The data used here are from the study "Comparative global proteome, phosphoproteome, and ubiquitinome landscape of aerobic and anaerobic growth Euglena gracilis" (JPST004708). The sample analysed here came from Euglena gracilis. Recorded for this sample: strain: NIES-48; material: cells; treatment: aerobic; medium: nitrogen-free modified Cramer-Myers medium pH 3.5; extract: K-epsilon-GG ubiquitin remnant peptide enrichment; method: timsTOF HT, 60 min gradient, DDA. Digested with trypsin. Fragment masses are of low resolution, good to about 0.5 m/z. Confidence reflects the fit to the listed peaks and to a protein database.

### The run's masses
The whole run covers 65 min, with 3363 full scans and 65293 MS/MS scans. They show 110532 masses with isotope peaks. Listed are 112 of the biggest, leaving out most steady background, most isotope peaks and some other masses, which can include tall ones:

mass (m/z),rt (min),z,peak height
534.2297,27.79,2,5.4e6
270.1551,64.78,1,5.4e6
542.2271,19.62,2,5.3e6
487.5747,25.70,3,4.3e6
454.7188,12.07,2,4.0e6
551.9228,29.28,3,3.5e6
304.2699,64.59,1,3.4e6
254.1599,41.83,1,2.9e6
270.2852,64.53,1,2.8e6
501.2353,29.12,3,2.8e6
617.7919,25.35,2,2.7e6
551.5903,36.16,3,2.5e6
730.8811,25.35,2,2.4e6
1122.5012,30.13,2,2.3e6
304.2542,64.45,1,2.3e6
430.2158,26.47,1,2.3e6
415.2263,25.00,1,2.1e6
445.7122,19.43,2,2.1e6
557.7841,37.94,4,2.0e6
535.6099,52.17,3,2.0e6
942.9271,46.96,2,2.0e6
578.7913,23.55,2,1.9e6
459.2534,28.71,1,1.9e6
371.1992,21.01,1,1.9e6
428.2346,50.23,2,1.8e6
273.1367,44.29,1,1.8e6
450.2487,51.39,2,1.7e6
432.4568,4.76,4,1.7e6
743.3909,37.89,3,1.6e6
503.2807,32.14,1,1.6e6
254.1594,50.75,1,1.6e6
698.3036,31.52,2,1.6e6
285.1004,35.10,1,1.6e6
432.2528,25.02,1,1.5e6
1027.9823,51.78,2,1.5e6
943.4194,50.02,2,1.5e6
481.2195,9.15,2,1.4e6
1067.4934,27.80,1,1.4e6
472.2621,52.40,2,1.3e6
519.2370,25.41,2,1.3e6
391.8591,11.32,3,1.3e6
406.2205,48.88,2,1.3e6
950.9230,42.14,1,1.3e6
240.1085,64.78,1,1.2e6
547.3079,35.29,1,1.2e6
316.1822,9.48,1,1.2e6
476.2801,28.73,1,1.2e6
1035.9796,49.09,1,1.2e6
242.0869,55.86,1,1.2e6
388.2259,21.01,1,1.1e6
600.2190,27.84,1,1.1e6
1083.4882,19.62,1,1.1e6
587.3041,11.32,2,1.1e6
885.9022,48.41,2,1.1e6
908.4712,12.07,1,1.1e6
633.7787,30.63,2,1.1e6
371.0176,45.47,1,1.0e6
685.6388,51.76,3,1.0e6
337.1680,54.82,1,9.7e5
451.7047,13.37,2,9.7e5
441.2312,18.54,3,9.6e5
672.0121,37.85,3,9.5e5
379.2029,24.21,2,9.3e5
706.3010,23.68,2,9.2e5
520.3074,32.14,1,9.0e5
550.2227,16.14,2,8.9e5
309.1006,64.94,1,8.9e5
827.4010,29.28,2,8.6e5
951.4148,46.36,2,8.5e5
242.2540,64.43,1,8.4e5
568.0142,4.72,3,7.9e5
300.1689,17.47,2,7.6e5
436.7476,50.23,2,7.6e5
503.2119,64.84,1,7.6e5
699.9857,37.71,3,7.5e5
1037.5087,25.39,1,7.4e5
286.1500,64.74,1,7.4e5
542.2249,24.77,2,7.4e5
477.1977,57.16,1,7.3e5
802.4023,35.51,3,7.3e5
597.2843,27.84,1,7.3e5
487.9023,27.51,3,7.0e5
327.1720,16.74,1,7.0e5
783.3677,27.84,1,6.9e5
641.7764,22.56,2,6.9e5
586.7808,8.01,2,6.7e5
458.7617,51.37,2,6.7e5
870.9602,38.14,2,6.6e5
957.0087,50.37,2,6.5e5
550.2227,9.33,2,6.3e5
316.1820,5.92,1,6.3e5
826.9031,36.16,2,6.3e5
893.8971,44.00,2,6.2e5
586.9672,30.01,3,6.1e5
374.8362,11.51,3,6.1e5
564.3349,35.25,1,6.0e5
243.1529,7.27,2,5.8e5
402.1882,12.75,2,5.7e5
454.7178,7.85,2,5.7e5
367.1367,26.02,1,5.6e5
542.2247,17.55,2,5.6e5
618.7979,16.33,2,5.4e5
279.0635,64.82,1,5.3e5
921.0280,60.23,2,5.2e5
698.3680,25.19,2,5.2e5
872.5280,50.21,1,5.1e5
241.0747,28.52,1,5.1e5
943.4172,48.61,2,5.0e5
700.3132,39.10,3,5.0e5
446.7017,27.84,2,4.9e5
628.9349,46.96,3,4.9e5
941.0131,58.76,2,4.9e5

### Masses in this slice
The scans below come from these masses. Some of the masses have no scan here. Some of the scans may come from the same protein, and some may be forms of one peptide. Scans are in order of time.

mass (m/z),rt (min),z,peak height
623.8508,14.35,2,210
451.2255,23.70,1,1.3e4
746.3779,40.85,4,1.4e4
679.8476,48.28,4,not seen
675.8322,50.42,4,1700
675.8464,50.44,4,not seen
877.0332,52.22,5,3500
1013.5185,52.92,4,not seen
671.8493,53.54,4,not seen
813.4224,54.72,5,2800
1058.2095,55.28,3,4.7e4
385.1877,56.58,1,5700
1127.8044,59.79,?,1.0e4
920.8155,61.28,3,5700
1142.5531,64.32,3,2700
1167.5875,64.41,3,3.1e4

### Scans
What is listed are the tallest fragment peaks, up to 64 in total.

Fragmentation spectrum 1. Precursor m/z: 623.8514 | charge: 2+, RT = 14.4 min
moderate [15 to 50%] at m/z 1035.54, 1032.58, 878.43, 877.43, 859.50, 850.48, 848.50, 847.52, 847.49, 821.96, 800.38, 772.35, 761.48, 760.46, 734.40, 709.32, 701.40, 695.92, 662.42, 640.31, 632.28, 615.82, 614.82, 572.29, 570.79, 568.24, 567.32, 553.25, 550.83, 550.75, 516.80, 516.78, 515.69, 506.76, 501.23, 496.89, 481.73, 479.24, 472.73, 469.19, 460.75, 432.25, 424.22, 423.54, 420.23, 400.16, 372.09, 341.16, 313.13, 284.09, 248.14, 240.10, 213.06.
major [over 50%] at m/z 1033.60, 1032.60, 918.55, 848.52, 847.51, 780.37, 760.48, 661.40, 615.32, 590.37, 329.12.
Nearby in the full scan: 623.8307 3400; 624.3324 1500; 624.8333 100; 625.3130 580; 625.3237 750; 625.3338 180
What each peak is: 248.14 [y2 +TK], 590.37 [y5 +TIK], 661.40 [y6 +A], 760.48 [y7 +V], 847.51 [y8 +S], 424.22 [y8++], 918.55 [y9 +A], 1032.60 [y10 +N], 516.78 [y10++], 329.12 [b3 +DVN], 400.16 [b4 +A], 469.19 [b5-H2O], 568.24 [b6-H2O], 640.31 [b7-NH3], 615.32 [precursor-H2O++], 662.42 [y6 13C]
Call: DVNASVATIKTK
Estimated probability: 99%

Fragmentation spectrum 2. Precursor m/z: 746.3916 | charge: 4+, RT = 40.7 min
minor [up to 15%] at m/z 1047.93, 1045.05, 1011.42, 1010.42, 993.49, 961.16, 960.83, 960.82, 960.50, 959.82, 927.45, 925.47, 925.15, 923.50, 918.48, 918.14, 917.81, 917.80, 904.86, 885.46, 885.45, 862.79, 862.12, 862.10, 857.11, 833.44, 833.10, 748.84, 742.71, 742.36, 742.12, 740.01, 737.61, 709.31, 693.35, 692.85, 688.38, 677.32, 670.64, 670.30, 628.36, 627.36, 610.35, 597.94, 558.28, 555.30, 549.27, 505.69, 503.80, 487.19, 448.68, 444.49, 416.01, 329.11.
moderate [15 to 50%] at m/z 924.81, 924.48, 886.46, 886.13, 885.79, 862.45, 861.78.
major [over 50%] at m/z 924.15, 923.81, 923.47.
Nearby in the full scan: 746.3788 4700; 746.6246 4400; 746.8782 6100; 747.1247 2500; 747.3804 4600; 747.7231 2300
What each peak is: 549.27 [y5], 709.31 [y6 +C[+57.0215]], 1010.42 [y8 +DW], 861.78 [y22+++], 885.79 [y23+++ +A], 923.47 [y24+++ +N], 329.11 [b3 +DVN], 487.19 [b5 +AS]
Call: DVNASVATIKTKRTIQFVDWC[+57.0215]PTGFK
Estimated probability: 90%

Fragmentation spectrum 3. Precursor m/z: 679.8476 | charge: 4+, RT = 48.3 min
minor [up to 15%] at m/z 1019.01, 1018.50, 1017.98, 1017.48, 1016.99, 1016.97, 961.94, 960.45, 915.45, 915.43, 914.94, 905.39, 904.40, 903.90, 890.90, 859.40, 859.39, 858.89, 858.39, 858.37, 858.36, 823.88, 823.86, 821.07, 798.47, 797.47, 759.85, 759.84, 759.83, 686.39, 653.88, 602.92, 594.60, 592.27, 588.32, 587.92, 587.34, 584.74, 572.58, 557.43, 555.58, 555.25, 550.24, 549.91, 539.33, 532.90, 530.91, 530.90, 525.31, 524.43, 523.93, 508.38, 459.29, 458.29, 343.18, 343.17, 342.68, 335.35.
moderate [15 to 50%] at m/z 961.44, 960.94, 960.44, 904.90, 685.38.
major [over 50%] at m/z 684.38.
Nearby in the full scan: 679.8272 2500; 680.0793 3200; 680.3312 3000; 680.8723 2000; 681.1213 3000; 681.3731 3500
What each peak is: 458.29 [y4], 587.34 [y5 +E], 684.38 [y6 +P], 342.68 [y6++], 797.47 [y7 +I], 903.90 [b17++], 960.94 [b18++ +L], 1017.48 [b19++ +I], 685.38 [y6 13C]
Call: ASEVFHGRM[+15.9949]AM[+15.9949]LGVAGC[+57.0215]LIPELLGR
Estimated probability: 90%

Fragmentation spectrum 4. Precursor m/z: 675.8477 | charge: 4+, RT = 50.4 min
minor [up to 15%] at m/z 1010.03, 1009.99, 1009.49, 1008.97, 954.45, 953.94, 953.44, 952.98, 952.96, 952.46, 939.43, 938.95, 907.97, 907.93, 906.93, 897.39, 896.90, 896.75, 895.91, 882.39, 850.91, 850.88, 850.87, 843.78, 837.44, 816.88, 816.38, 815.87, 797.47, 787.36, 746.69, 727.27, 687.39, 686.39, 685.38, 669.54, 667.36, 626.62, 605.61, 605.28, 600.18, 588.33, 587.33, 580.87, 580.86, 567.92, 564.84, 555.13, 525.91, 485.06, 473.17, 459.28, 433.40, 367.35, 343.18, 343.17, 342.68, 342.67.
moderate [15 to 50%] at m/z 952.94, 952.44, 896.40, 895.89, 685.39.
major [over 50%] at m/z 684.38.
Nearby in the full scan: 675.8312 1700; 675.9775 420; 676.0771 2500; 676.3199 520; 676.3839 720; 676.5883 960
Compared with scan 3, the neutral mass is about 16.00 Da lighter. Shared peaks include that scan's y5, y6, y6++ and y7. Shifted by that mass, divided by the ion's charge: scan 3's b17++ to 896.40, b18++ to 952.94.
What each peak is: 587.33 [y5], 684.38 [y6 +P], 342.68 [y6++], 797.47 [y7 +I], 896.40 [b17++], 952.94 [b18++ +L], 685.38 [y6 13C]
Call: ASEVFHGRMAM[+15.9949]LGVAGC[+57.0215]LIPELLGR
Estimated probability: 55%
Could also be: ASEVFHGRM[+15.9949]AMLGVAGC[+57.0215]LIPELLGR, probability 35%
Positional isomers that this scan does not fully resolve.

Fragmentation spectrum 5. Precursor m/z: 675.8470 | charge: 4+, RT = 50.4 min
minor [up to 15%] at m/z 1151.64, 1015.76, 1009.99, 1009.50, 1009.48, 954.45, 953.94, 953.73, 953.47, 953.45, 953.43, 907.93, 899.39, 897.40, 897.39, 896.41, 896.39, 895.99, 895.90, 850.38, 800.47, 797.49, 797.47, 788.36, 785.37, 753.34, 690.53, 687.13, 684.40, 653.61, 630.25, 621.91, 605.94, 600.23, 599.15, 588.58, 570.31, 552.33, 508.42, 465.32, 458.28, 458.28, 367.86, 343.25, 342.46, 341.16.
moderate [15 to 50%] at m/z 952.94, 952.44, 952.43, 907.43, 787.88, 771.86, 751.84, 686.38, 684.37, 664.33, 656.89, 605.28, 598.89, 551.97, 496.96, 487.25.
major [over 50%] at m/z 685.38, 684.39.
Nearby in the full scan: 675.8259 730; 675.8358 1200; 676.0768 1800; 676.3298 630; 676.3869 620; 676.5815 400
Relative to scan 3, the neutral mass is about 16.00 Da lighter. The peaks in common include that scan's y4, y6 and y7. Shifted by that mass, divided by the ion's charge: that scan's b17++ to 895.90, b18++ to 952.44.
What each peak is: 458.28 [y4], 684.39 [y6 +PE], 797.47 [y7 +I], 1015.76 [y19++], 551.97 [b10++], 751.84 [b14++], 895.90 [b17++ +AGC[+57.0215]], 952.44 [b18++ +L], 570.31 [y5-NH3]
Call: ASEVFHGRM[+15.9949]AMLGVAGC[+57.0215]LIPELLGR
Estimated probability: 65%
Could also be: ASEVFHGRMAM[+15.9949]LGVAGC[+57.0215]LIPELLGR, probability 25%
Positional isomers that this scan does not fully resolve.

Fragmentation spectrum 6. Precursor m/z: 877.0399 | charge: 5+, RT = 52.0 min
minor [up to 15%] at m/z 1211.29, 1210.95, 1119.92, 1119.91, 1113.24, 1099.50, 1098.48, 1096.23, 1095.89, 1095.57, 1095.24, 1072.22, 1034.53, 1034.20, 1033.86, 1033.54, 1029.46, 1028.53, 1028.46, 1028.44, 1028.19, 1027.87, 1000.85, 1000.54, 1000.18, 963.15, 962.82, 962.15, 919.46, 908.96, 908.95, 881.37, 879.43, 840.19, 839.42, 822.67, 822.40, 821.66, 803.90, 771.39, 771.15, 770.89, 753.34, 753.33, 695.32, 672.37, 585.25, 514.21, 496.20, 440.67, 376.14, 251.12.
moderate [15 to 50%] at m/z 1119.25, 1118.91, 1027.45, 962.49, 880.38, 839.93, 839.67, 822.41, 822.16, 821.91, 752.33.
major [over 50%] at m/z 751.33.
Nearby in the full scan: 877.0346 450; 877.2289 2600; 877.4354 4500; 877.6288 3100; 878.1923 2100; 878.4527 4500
What each peak is: 496.20 [y4], 751.33 [y7 +PAS], 376.14 [y7++], 880.38 [y8 +E], 440.67 [y8++], 1027.45 [y9 +F], 514.21 [y9++], 1098.48 [y10 +A], 585.25 [y11++ +A], 251.12 [b2 +IH], 879.43 [b16++], 962.49 [b26+++], 1000.18 [b27+++ +I], 1095.57 [b30+++ +TNA], 1211.29 [b33+++ +AFE], 1000.54 [b9-H2O], 919.46 [b25+++ or a8], 1119.25 [b31+++ or y21-NH3++], 752.33 [y7 13C], 881.37 [y8 13C], 1099.50 [y10 13C]
Call: IHFVLSSYAPIISAEKAYHEQLSVAEITNAAFEPASM[+15.9949]MAK
Estimated probability: 45%
Could also be: IHFVLSSYAPIISAEKAYHEQLSVAEITNAAFEPASMM[+15.9949]AK, probability 45%
Positional isomers that this scan does not fully resolve.

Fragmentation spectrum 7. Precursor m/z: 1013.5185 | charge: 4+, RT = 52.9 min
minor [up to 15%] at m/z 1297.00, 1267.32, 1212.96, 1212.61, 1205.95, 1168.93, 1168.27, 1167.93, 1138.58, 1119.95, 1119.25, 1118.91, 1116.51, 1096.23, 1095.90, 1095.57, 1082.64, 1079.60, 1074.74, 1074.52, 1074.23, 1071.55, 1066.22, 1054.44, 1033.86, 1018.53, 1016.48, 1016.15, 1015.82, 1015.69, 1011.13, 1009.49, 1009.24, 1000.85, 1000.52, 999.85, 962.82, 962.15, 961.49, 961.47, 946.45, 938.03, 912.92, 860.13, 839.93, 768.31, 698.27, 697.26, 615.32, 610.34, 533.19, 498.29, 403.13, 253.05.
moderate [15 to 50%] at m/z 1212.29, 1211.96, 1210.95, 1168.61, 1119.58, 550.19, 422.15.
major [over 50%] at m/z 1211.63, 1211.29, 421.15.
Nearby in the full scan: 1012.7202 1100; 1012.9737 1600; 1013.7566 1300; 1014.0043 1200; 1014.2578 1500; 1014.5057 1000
What each peak is: 253.05 [y2 +SM[+15.9949]], 421.15 [y4 +PA], 550.19 [y5 +E], 697.26 [y6 +F], 768.31 [y7 +A], 1054.44 [y10 +TNA], 1211.96 [y22++], 610.34 [b5], 1018.53 [b9], 1095.57 [b30+++], 1167.93 [b32+++ +AF], 1211.29 [b33+++ +E], 403.13 [y4-H2O], 1000.52 [b9-H2O], 1119.25 [y31+++ or b31+++], 422.15 [y4 13C]
Call: IHFVLSSYAPIISAEKAYHEQLSVAEITNAAFEPASM[+15.9949]
Estimated probability: 90%

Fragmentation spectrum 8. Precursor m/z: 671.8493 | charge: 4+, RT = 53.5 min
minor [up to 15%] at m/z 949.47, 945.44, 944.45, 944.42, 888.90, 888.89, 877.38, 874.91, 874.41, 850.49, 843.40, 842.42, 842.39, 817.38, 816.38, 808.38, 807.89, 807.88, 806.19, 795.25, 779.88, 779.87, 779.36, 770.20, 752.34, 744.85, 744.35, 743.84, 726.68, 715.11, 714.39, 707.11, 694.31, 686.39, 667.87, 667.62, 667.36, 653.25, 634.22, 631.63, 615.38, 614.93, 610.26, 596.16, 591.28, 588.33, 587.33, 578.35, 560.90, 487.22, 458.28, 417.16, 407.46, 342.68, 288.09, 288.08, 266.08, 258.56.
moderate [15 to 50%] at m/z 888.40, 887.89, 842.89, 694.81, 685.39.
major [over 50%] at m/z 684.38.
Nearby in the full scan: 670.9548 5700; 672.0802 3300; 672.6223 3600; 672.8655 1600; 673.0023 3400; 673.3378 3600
Against scan 3, this peptide measures about 31.99 Da lighter. The peaks in common include that scan's y4, y5, y6 and y6++. Shifted by that mass, divided by the ion's charge: that scan's b17++ to 887.89.
What each peak is: 458.28 [y4], 587.33 [y5 +E], 684.38 [y6 +P], 342.68 [y6++], 842.89 [y23+++], 288.09 [b3 +ASE], 694.81 [b13++], 744.35 [b14++ +V], 779.36 [b15++ +A], 808.38 [b16++ +G], 887.89 [b17++ +C[+57.0215]], 588.33 [y5 13C], 685.39 [y6 13C]
Call: ASEVFHGRMAMLGVAGC[+57.0215]LIPELLGR
Estimated probability: 99%

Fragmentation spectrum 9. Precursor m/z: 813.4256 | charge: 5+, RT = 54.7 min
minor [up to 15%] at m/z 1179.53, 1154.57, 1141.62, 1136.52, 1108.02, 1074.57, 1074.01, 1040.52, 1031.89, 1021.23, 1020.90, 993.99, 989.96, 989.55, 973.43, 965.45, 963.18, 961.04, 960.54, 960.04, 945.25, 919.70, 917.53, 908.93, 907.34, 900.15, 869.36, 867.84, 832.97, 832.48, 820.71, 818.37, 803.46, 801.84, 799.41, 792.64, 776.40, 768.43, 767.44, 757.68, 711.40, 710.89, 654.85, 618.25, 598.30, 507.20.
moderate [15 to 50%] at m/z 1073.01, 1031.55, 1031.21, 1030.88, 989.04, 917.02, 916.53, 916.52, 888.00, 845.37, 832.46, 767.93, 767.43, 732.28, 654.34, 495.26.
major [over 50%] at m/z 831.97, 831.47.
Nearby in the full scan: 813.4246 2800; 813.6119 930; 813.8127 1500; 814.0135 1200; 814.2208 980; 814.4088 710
What each peak is: 495.26 [y4], 767.44 [y13++], 831.97 [y15++ +GA], 732.28 [b7], 845.37 [b8 +L], 973.43 [b9 +Q], 965.45 [b19++], 993.99 [b20++ +G], 1073.01 [b22++ +TG]
Call: LADNC[+57.0215]TGLQGFLAFHAVGGGTGSGLGALLLERLSVDYGKK
Estimated probability: 90%

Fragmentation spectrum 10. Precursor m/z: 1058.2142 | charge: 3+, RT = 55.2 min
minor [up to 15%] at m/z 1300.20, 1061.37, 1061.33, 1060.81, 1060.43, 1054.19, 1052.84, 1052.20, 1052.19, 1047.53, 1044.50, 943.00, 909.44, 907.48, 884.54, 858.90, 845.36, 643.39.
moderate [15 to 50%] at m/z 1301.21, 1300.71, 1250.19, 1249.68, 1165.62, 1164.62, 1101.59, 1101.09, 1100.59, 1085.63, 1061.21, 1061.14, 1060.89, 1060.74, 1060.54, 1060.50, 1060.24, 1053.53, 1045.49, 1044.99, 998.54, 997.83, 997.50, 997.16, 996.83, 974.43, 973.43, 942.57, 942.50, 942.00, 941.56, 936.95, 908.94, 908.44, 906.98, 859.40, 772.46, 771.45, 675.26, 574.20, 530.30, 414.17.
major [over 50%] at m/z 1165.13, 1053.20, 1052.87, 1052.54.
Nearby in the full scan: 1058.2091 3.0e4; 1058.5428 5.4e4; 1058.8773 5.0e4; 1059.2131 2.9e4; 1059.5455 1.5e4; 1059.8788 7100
What each peak is: 530.30 [y4], 643.39 [y5 +L], 771.45 [y7 +GA], 884.54 [y8 +L], 941.56 [y9 +G], 1085.63 [y11 +GS], 1300.71 [y14 +GGT], 906.98 [y19++], 942.00 [y20++ +A], 998.54 [y21++ +L], 1101.09 [y23++ +GF], 1164.62 [y24++ +Q], 1249.68 [y26++ +GL], 1300.20 [y27++ +T], 997.16 [y30+++ +DNC[+57.0215]], 414.17 [b4], 574.20 [b5 +C[+57.0215]], 675.26 [b6 +T], 845.36 [b8 +GL], 973.43 [b9 +Q], 859.40 [b16++], 908.94 [b17++ +V], 936.95 [b18++ +G], 1044.99 [b21++ +GGT], 1052.54 [precursor-H2O+++]
Call: LADNC[+57.0215]TGLQGFLAFHAVGGGTGSGLGALLLER
Estimated probability: 99%

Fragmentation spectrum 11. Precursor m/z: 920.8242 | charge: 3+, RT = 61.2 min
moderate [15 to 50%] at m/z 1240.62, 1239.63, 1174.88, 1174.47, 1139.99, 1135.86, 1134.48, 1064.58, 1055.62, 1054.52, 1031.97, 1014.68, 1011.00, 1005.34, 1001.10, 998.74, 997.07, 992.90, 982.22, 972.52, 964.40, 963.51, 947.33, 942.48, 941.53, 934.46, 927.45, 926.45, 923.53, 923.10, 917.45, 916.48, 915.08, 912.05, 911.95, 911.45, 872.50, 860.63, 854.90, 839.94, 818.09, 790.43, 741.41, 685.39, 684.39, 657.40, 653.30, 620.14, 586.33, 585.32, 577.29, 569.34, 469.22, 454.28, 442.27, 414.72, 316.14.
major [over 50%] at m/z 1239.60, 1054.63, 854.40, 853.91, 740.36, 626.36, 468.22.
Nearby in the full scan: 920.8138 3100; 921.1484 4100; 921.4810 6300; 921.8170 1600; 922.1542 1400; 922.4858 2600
What each peak is: 577.29 [y5], 740.36 [y6 +Y], 926.45 [y7 +W], 1054.52 [y9 +GA], 1239.60 [y11 +GQ], 316.14 [b3 +LAM], 585.32 [b6 +LGV], 684.39 [b7 +V], 941.53 [b10 +GSL], 1054.63 [b11 +I], 790.43 [b16++], 468.22 [b5-H2O], 923.53 [b10-H2O], 853.91 [y15++ or b17++], 1011.00 [b20++ or y18++], 915.08 [precursor-H2O+++], 469.22 [b5-H2O 13C], 586.33 [b6 13C], 927.45 [y7 13C], 942.48 [b10 13C], 1055.62 [b11 13C]
Call: LAMLGVVGSLIPELQGQGAWYTLSEK
Estimated probability: 90%

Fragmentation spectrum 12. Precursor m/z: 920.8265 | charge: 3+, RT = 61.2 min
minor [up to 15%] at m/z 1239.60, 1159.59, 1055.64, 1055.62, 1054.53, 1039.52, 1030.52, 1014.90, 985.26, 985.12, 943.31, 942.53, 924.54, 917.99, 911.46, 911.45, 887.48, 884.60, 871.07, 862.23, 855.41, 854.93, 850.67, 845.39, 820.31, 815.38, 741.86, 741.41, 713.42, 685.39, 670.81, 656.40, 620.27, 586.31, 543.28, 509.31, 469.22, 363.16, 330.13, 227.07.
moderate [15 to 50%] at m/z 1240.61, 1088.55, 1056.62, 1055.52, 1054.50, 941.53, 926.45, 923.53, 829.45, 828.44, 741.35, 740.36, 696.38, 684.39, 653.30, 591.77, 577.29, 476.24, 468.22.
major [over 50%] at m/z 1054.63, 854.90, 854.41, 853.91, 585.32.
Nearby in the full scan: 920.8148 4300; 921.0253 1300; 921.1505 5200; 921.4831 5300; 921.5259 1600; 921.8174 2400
The same precursor as scan 11 and at about the same time. Recurring here: scan 11's b7, b10, b11, y5, y6, y7, y9 and y11.
What each peak is: 363.16 [y3 +SEK], 476.24 [y4 +L], 577.29 [y5 +T], 740.36 [y6 +Y], 926.45 [y7 +W], 1054.50 [y9 +GA], 591.77 [y10++ +Q], 1239.60 [y11 +G], 620.27 [y11++], 1039.52 [y19++], 1088.55 [y20++ +V], 585.32 [b6], 684.39 [b7 +V], 828.44 [b9 +GS], 941.53 [b10 +L], 1054.63 [b11 +I], 917.99 [b19++], 468.22 [b5-H2O], 923.53 [b10-H2O], 656.40 [a7], 713.42 [a8], 853.91 [y15++ or b17++], 469.22 [b5-H2O 13C], 586.31 [b6 13C], 685.39 [b7 13C], 924.54 [b10-H2O 13C], 942.53 [b10 13C], 1055.52 [b11 13C]
Call: LAMLGVVGSLIPELQGQGAWYTLSEK
Estimated probability: 99%

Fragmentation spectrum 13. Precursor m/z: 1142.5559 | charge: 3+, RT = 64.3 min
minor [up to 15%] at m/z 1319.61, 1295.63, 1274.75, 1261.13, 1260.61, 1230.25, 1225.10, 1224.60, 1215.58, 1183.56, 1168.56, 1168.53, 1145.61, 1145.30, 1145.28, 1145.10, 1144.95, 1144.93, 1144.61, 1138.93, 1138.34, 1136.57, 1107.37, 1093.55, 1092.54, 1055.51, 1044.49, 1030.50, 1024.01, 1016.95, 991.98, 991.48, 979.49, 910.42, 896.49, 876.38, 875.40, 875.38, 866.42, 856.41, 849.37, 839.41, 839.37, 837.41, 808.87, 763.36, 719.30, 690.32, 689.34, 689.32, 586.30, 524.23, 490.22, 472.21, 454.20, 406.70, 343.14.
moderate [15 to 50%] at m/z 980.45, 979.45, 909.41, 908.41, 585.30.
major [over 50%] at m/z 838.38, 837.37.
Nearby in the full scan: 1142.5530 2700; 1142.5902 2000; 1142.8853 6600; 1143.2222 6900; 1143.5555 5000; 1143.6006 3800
What each peak is: 524.23 [y3 +YWR], 837.37 [y6 +PSE], 908.41 [y7 +A], 979.45 [y8 +A], 1092.54 [y9 +L], 490.22 [b4], 689.32 [b6 +QA], 875.38 [b8 +GE], 808.87 [b16++], 472.21 [b4-H2O], 1044.49 [b10-NH3], 909.41 [y7 13C], 1093.55 [y9 13C]
Call: GVWFQAGESVDAAQLGLYFM[+15.9949]FLAAPSEYWR
Estimated probability: 90%

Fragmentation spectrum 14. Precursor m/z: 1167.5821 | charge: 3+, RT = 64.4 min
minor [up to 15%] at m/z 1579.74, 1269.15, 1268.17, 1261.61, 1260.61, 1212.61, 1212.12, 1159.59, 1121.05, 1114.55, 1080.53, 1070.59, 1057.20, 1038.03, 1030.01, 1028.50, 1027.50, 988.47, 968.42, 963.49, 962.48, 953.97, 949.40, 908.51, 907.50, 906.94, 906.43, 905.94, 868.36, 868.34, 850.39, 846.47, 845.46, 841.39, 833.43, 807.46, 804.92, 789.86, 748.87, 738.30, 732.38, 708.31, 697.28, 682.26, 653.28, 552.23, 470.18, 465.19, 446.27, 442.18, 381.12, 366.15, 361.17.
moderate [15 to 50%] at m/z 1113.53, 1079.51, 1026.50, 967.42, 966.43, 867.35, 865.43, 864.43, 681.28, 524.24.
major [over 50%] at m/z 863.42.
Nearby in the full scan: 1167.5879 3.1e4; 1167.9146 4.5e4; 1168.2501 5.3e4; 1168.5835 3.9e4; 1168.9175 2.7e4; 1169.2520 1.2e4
What each peak is: 361.17 [y2 +WR], 524.24 [y3 +Y], 653.28 [y4 +E], 863.42 [y6 +PL], 1026.50 [y7 +Y], 1113.53 [y8 +S], 1260.61 [y9 +F], 789.86 [y12++ +GM[+15.9949]L], 1268.17 [y21++], 470.18 [b5], 681.28 [b7 +PN], 738.30 [b8 +G], 867.35 [b9 +E], 966.43 [b10 +V], 1079.51 [b11 +I], 905.94 [b18++], 962.48 [b19++ +I], 1121.05 [b22++ +GM[+15.9949]L], 845.46 [y6-H2O], 850.39 [b9-NH3], 949.40 [b10-NH3], 804.92 [b16-H2O++], 442.18 [a5], 682.26 [b7 13C], 864.43 [y6 13C], 868.34 [b9 13C], 1027.50 [y7 13C], 1080.53 [b11 13C], 1114.55 [y8 13C], 1261.61 [y9 13C]
Call: [-17.0265]-QFGPGPNGEVIGFTELALIGM[+15.9949]LFSYPLEYWR
Estimated probability: 99%

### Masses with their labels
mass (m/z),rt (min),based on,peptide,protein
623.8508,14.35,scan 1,DVNASVATIKTK,TUBA
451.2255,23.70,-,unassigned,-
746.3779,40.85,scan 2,DVNASVATIKTKRTIQFVDWC[+57.0215]PTGFK,TUBA
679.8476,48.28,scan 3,ASEVFHGRM[+15.9949]AM[+15.9949]LGVAGC[+57.0215]LIPELLGR,Lhca10
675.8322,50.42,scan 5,ASEVFHGRM[+15.9949]AMLGVAGC[+57.0215]LIPELLGR (site uncertain),Lhca10
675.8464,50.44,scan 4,ASEVFHGRMAM[+15.9949]LGVAGC[+57.0215]LIPELLGR (site uncertain),Lhca10
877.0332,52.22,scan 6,IHFVLSSYAPIISAEKAYHEQLSVAEITNAAFEPASM[+15.9949]MAK (site uncertain),TUBA
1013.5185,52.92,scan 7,IHFVLSSYAPIISAEKAYHEQLSVAEITNAAFEPASM[+15.9949],TUBA
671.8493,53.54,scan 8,ASEVFHGRMAMLGVAGC[+57.0215]LIPELLGR,Lhca10
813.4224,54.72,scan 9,LADNC[+57.0215]TGLQGFLAFHAVGGGTGSGLGALLLERLSVDYGKK,a variant or close relative of TUBA
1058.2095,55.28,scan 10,LADNC[+57.0215]TGLQGFLAFHAVGGGTGSGLGALLLER,a variant or close relative of TUBA
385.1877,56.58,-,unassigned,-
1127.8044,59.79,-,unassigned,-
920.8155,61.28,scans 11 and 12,LAMLGVVGSLIPELQGQGAWYTLSEK,Lhca10
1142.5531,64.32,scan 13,GVWFQAGESVDAAQLGLYFM[+15.9949]FLAAPSEYWR,Lhca10
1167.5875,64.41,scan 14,[-17.0265]-QFGPGPNGEVIGFTELALIGM[+15.9949]LFSYPLEYWR,Lhca10

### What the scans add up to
- Scans 1, 2, 6, 7, 9 and 10: 6 peptides of Tubulin alpha chain (TUBA, P33625, Euglena gracilis) or of its close relatives.
- Scans 3, 4, 5, 8, 11, 12, 13 and 14: 4 peptides of Chloroplast light-harvesting complex I protein (Lhca10, A8HPE4, Euglena gracilis). These scans cover residues 118-174 and 293-347 of its 786 residues.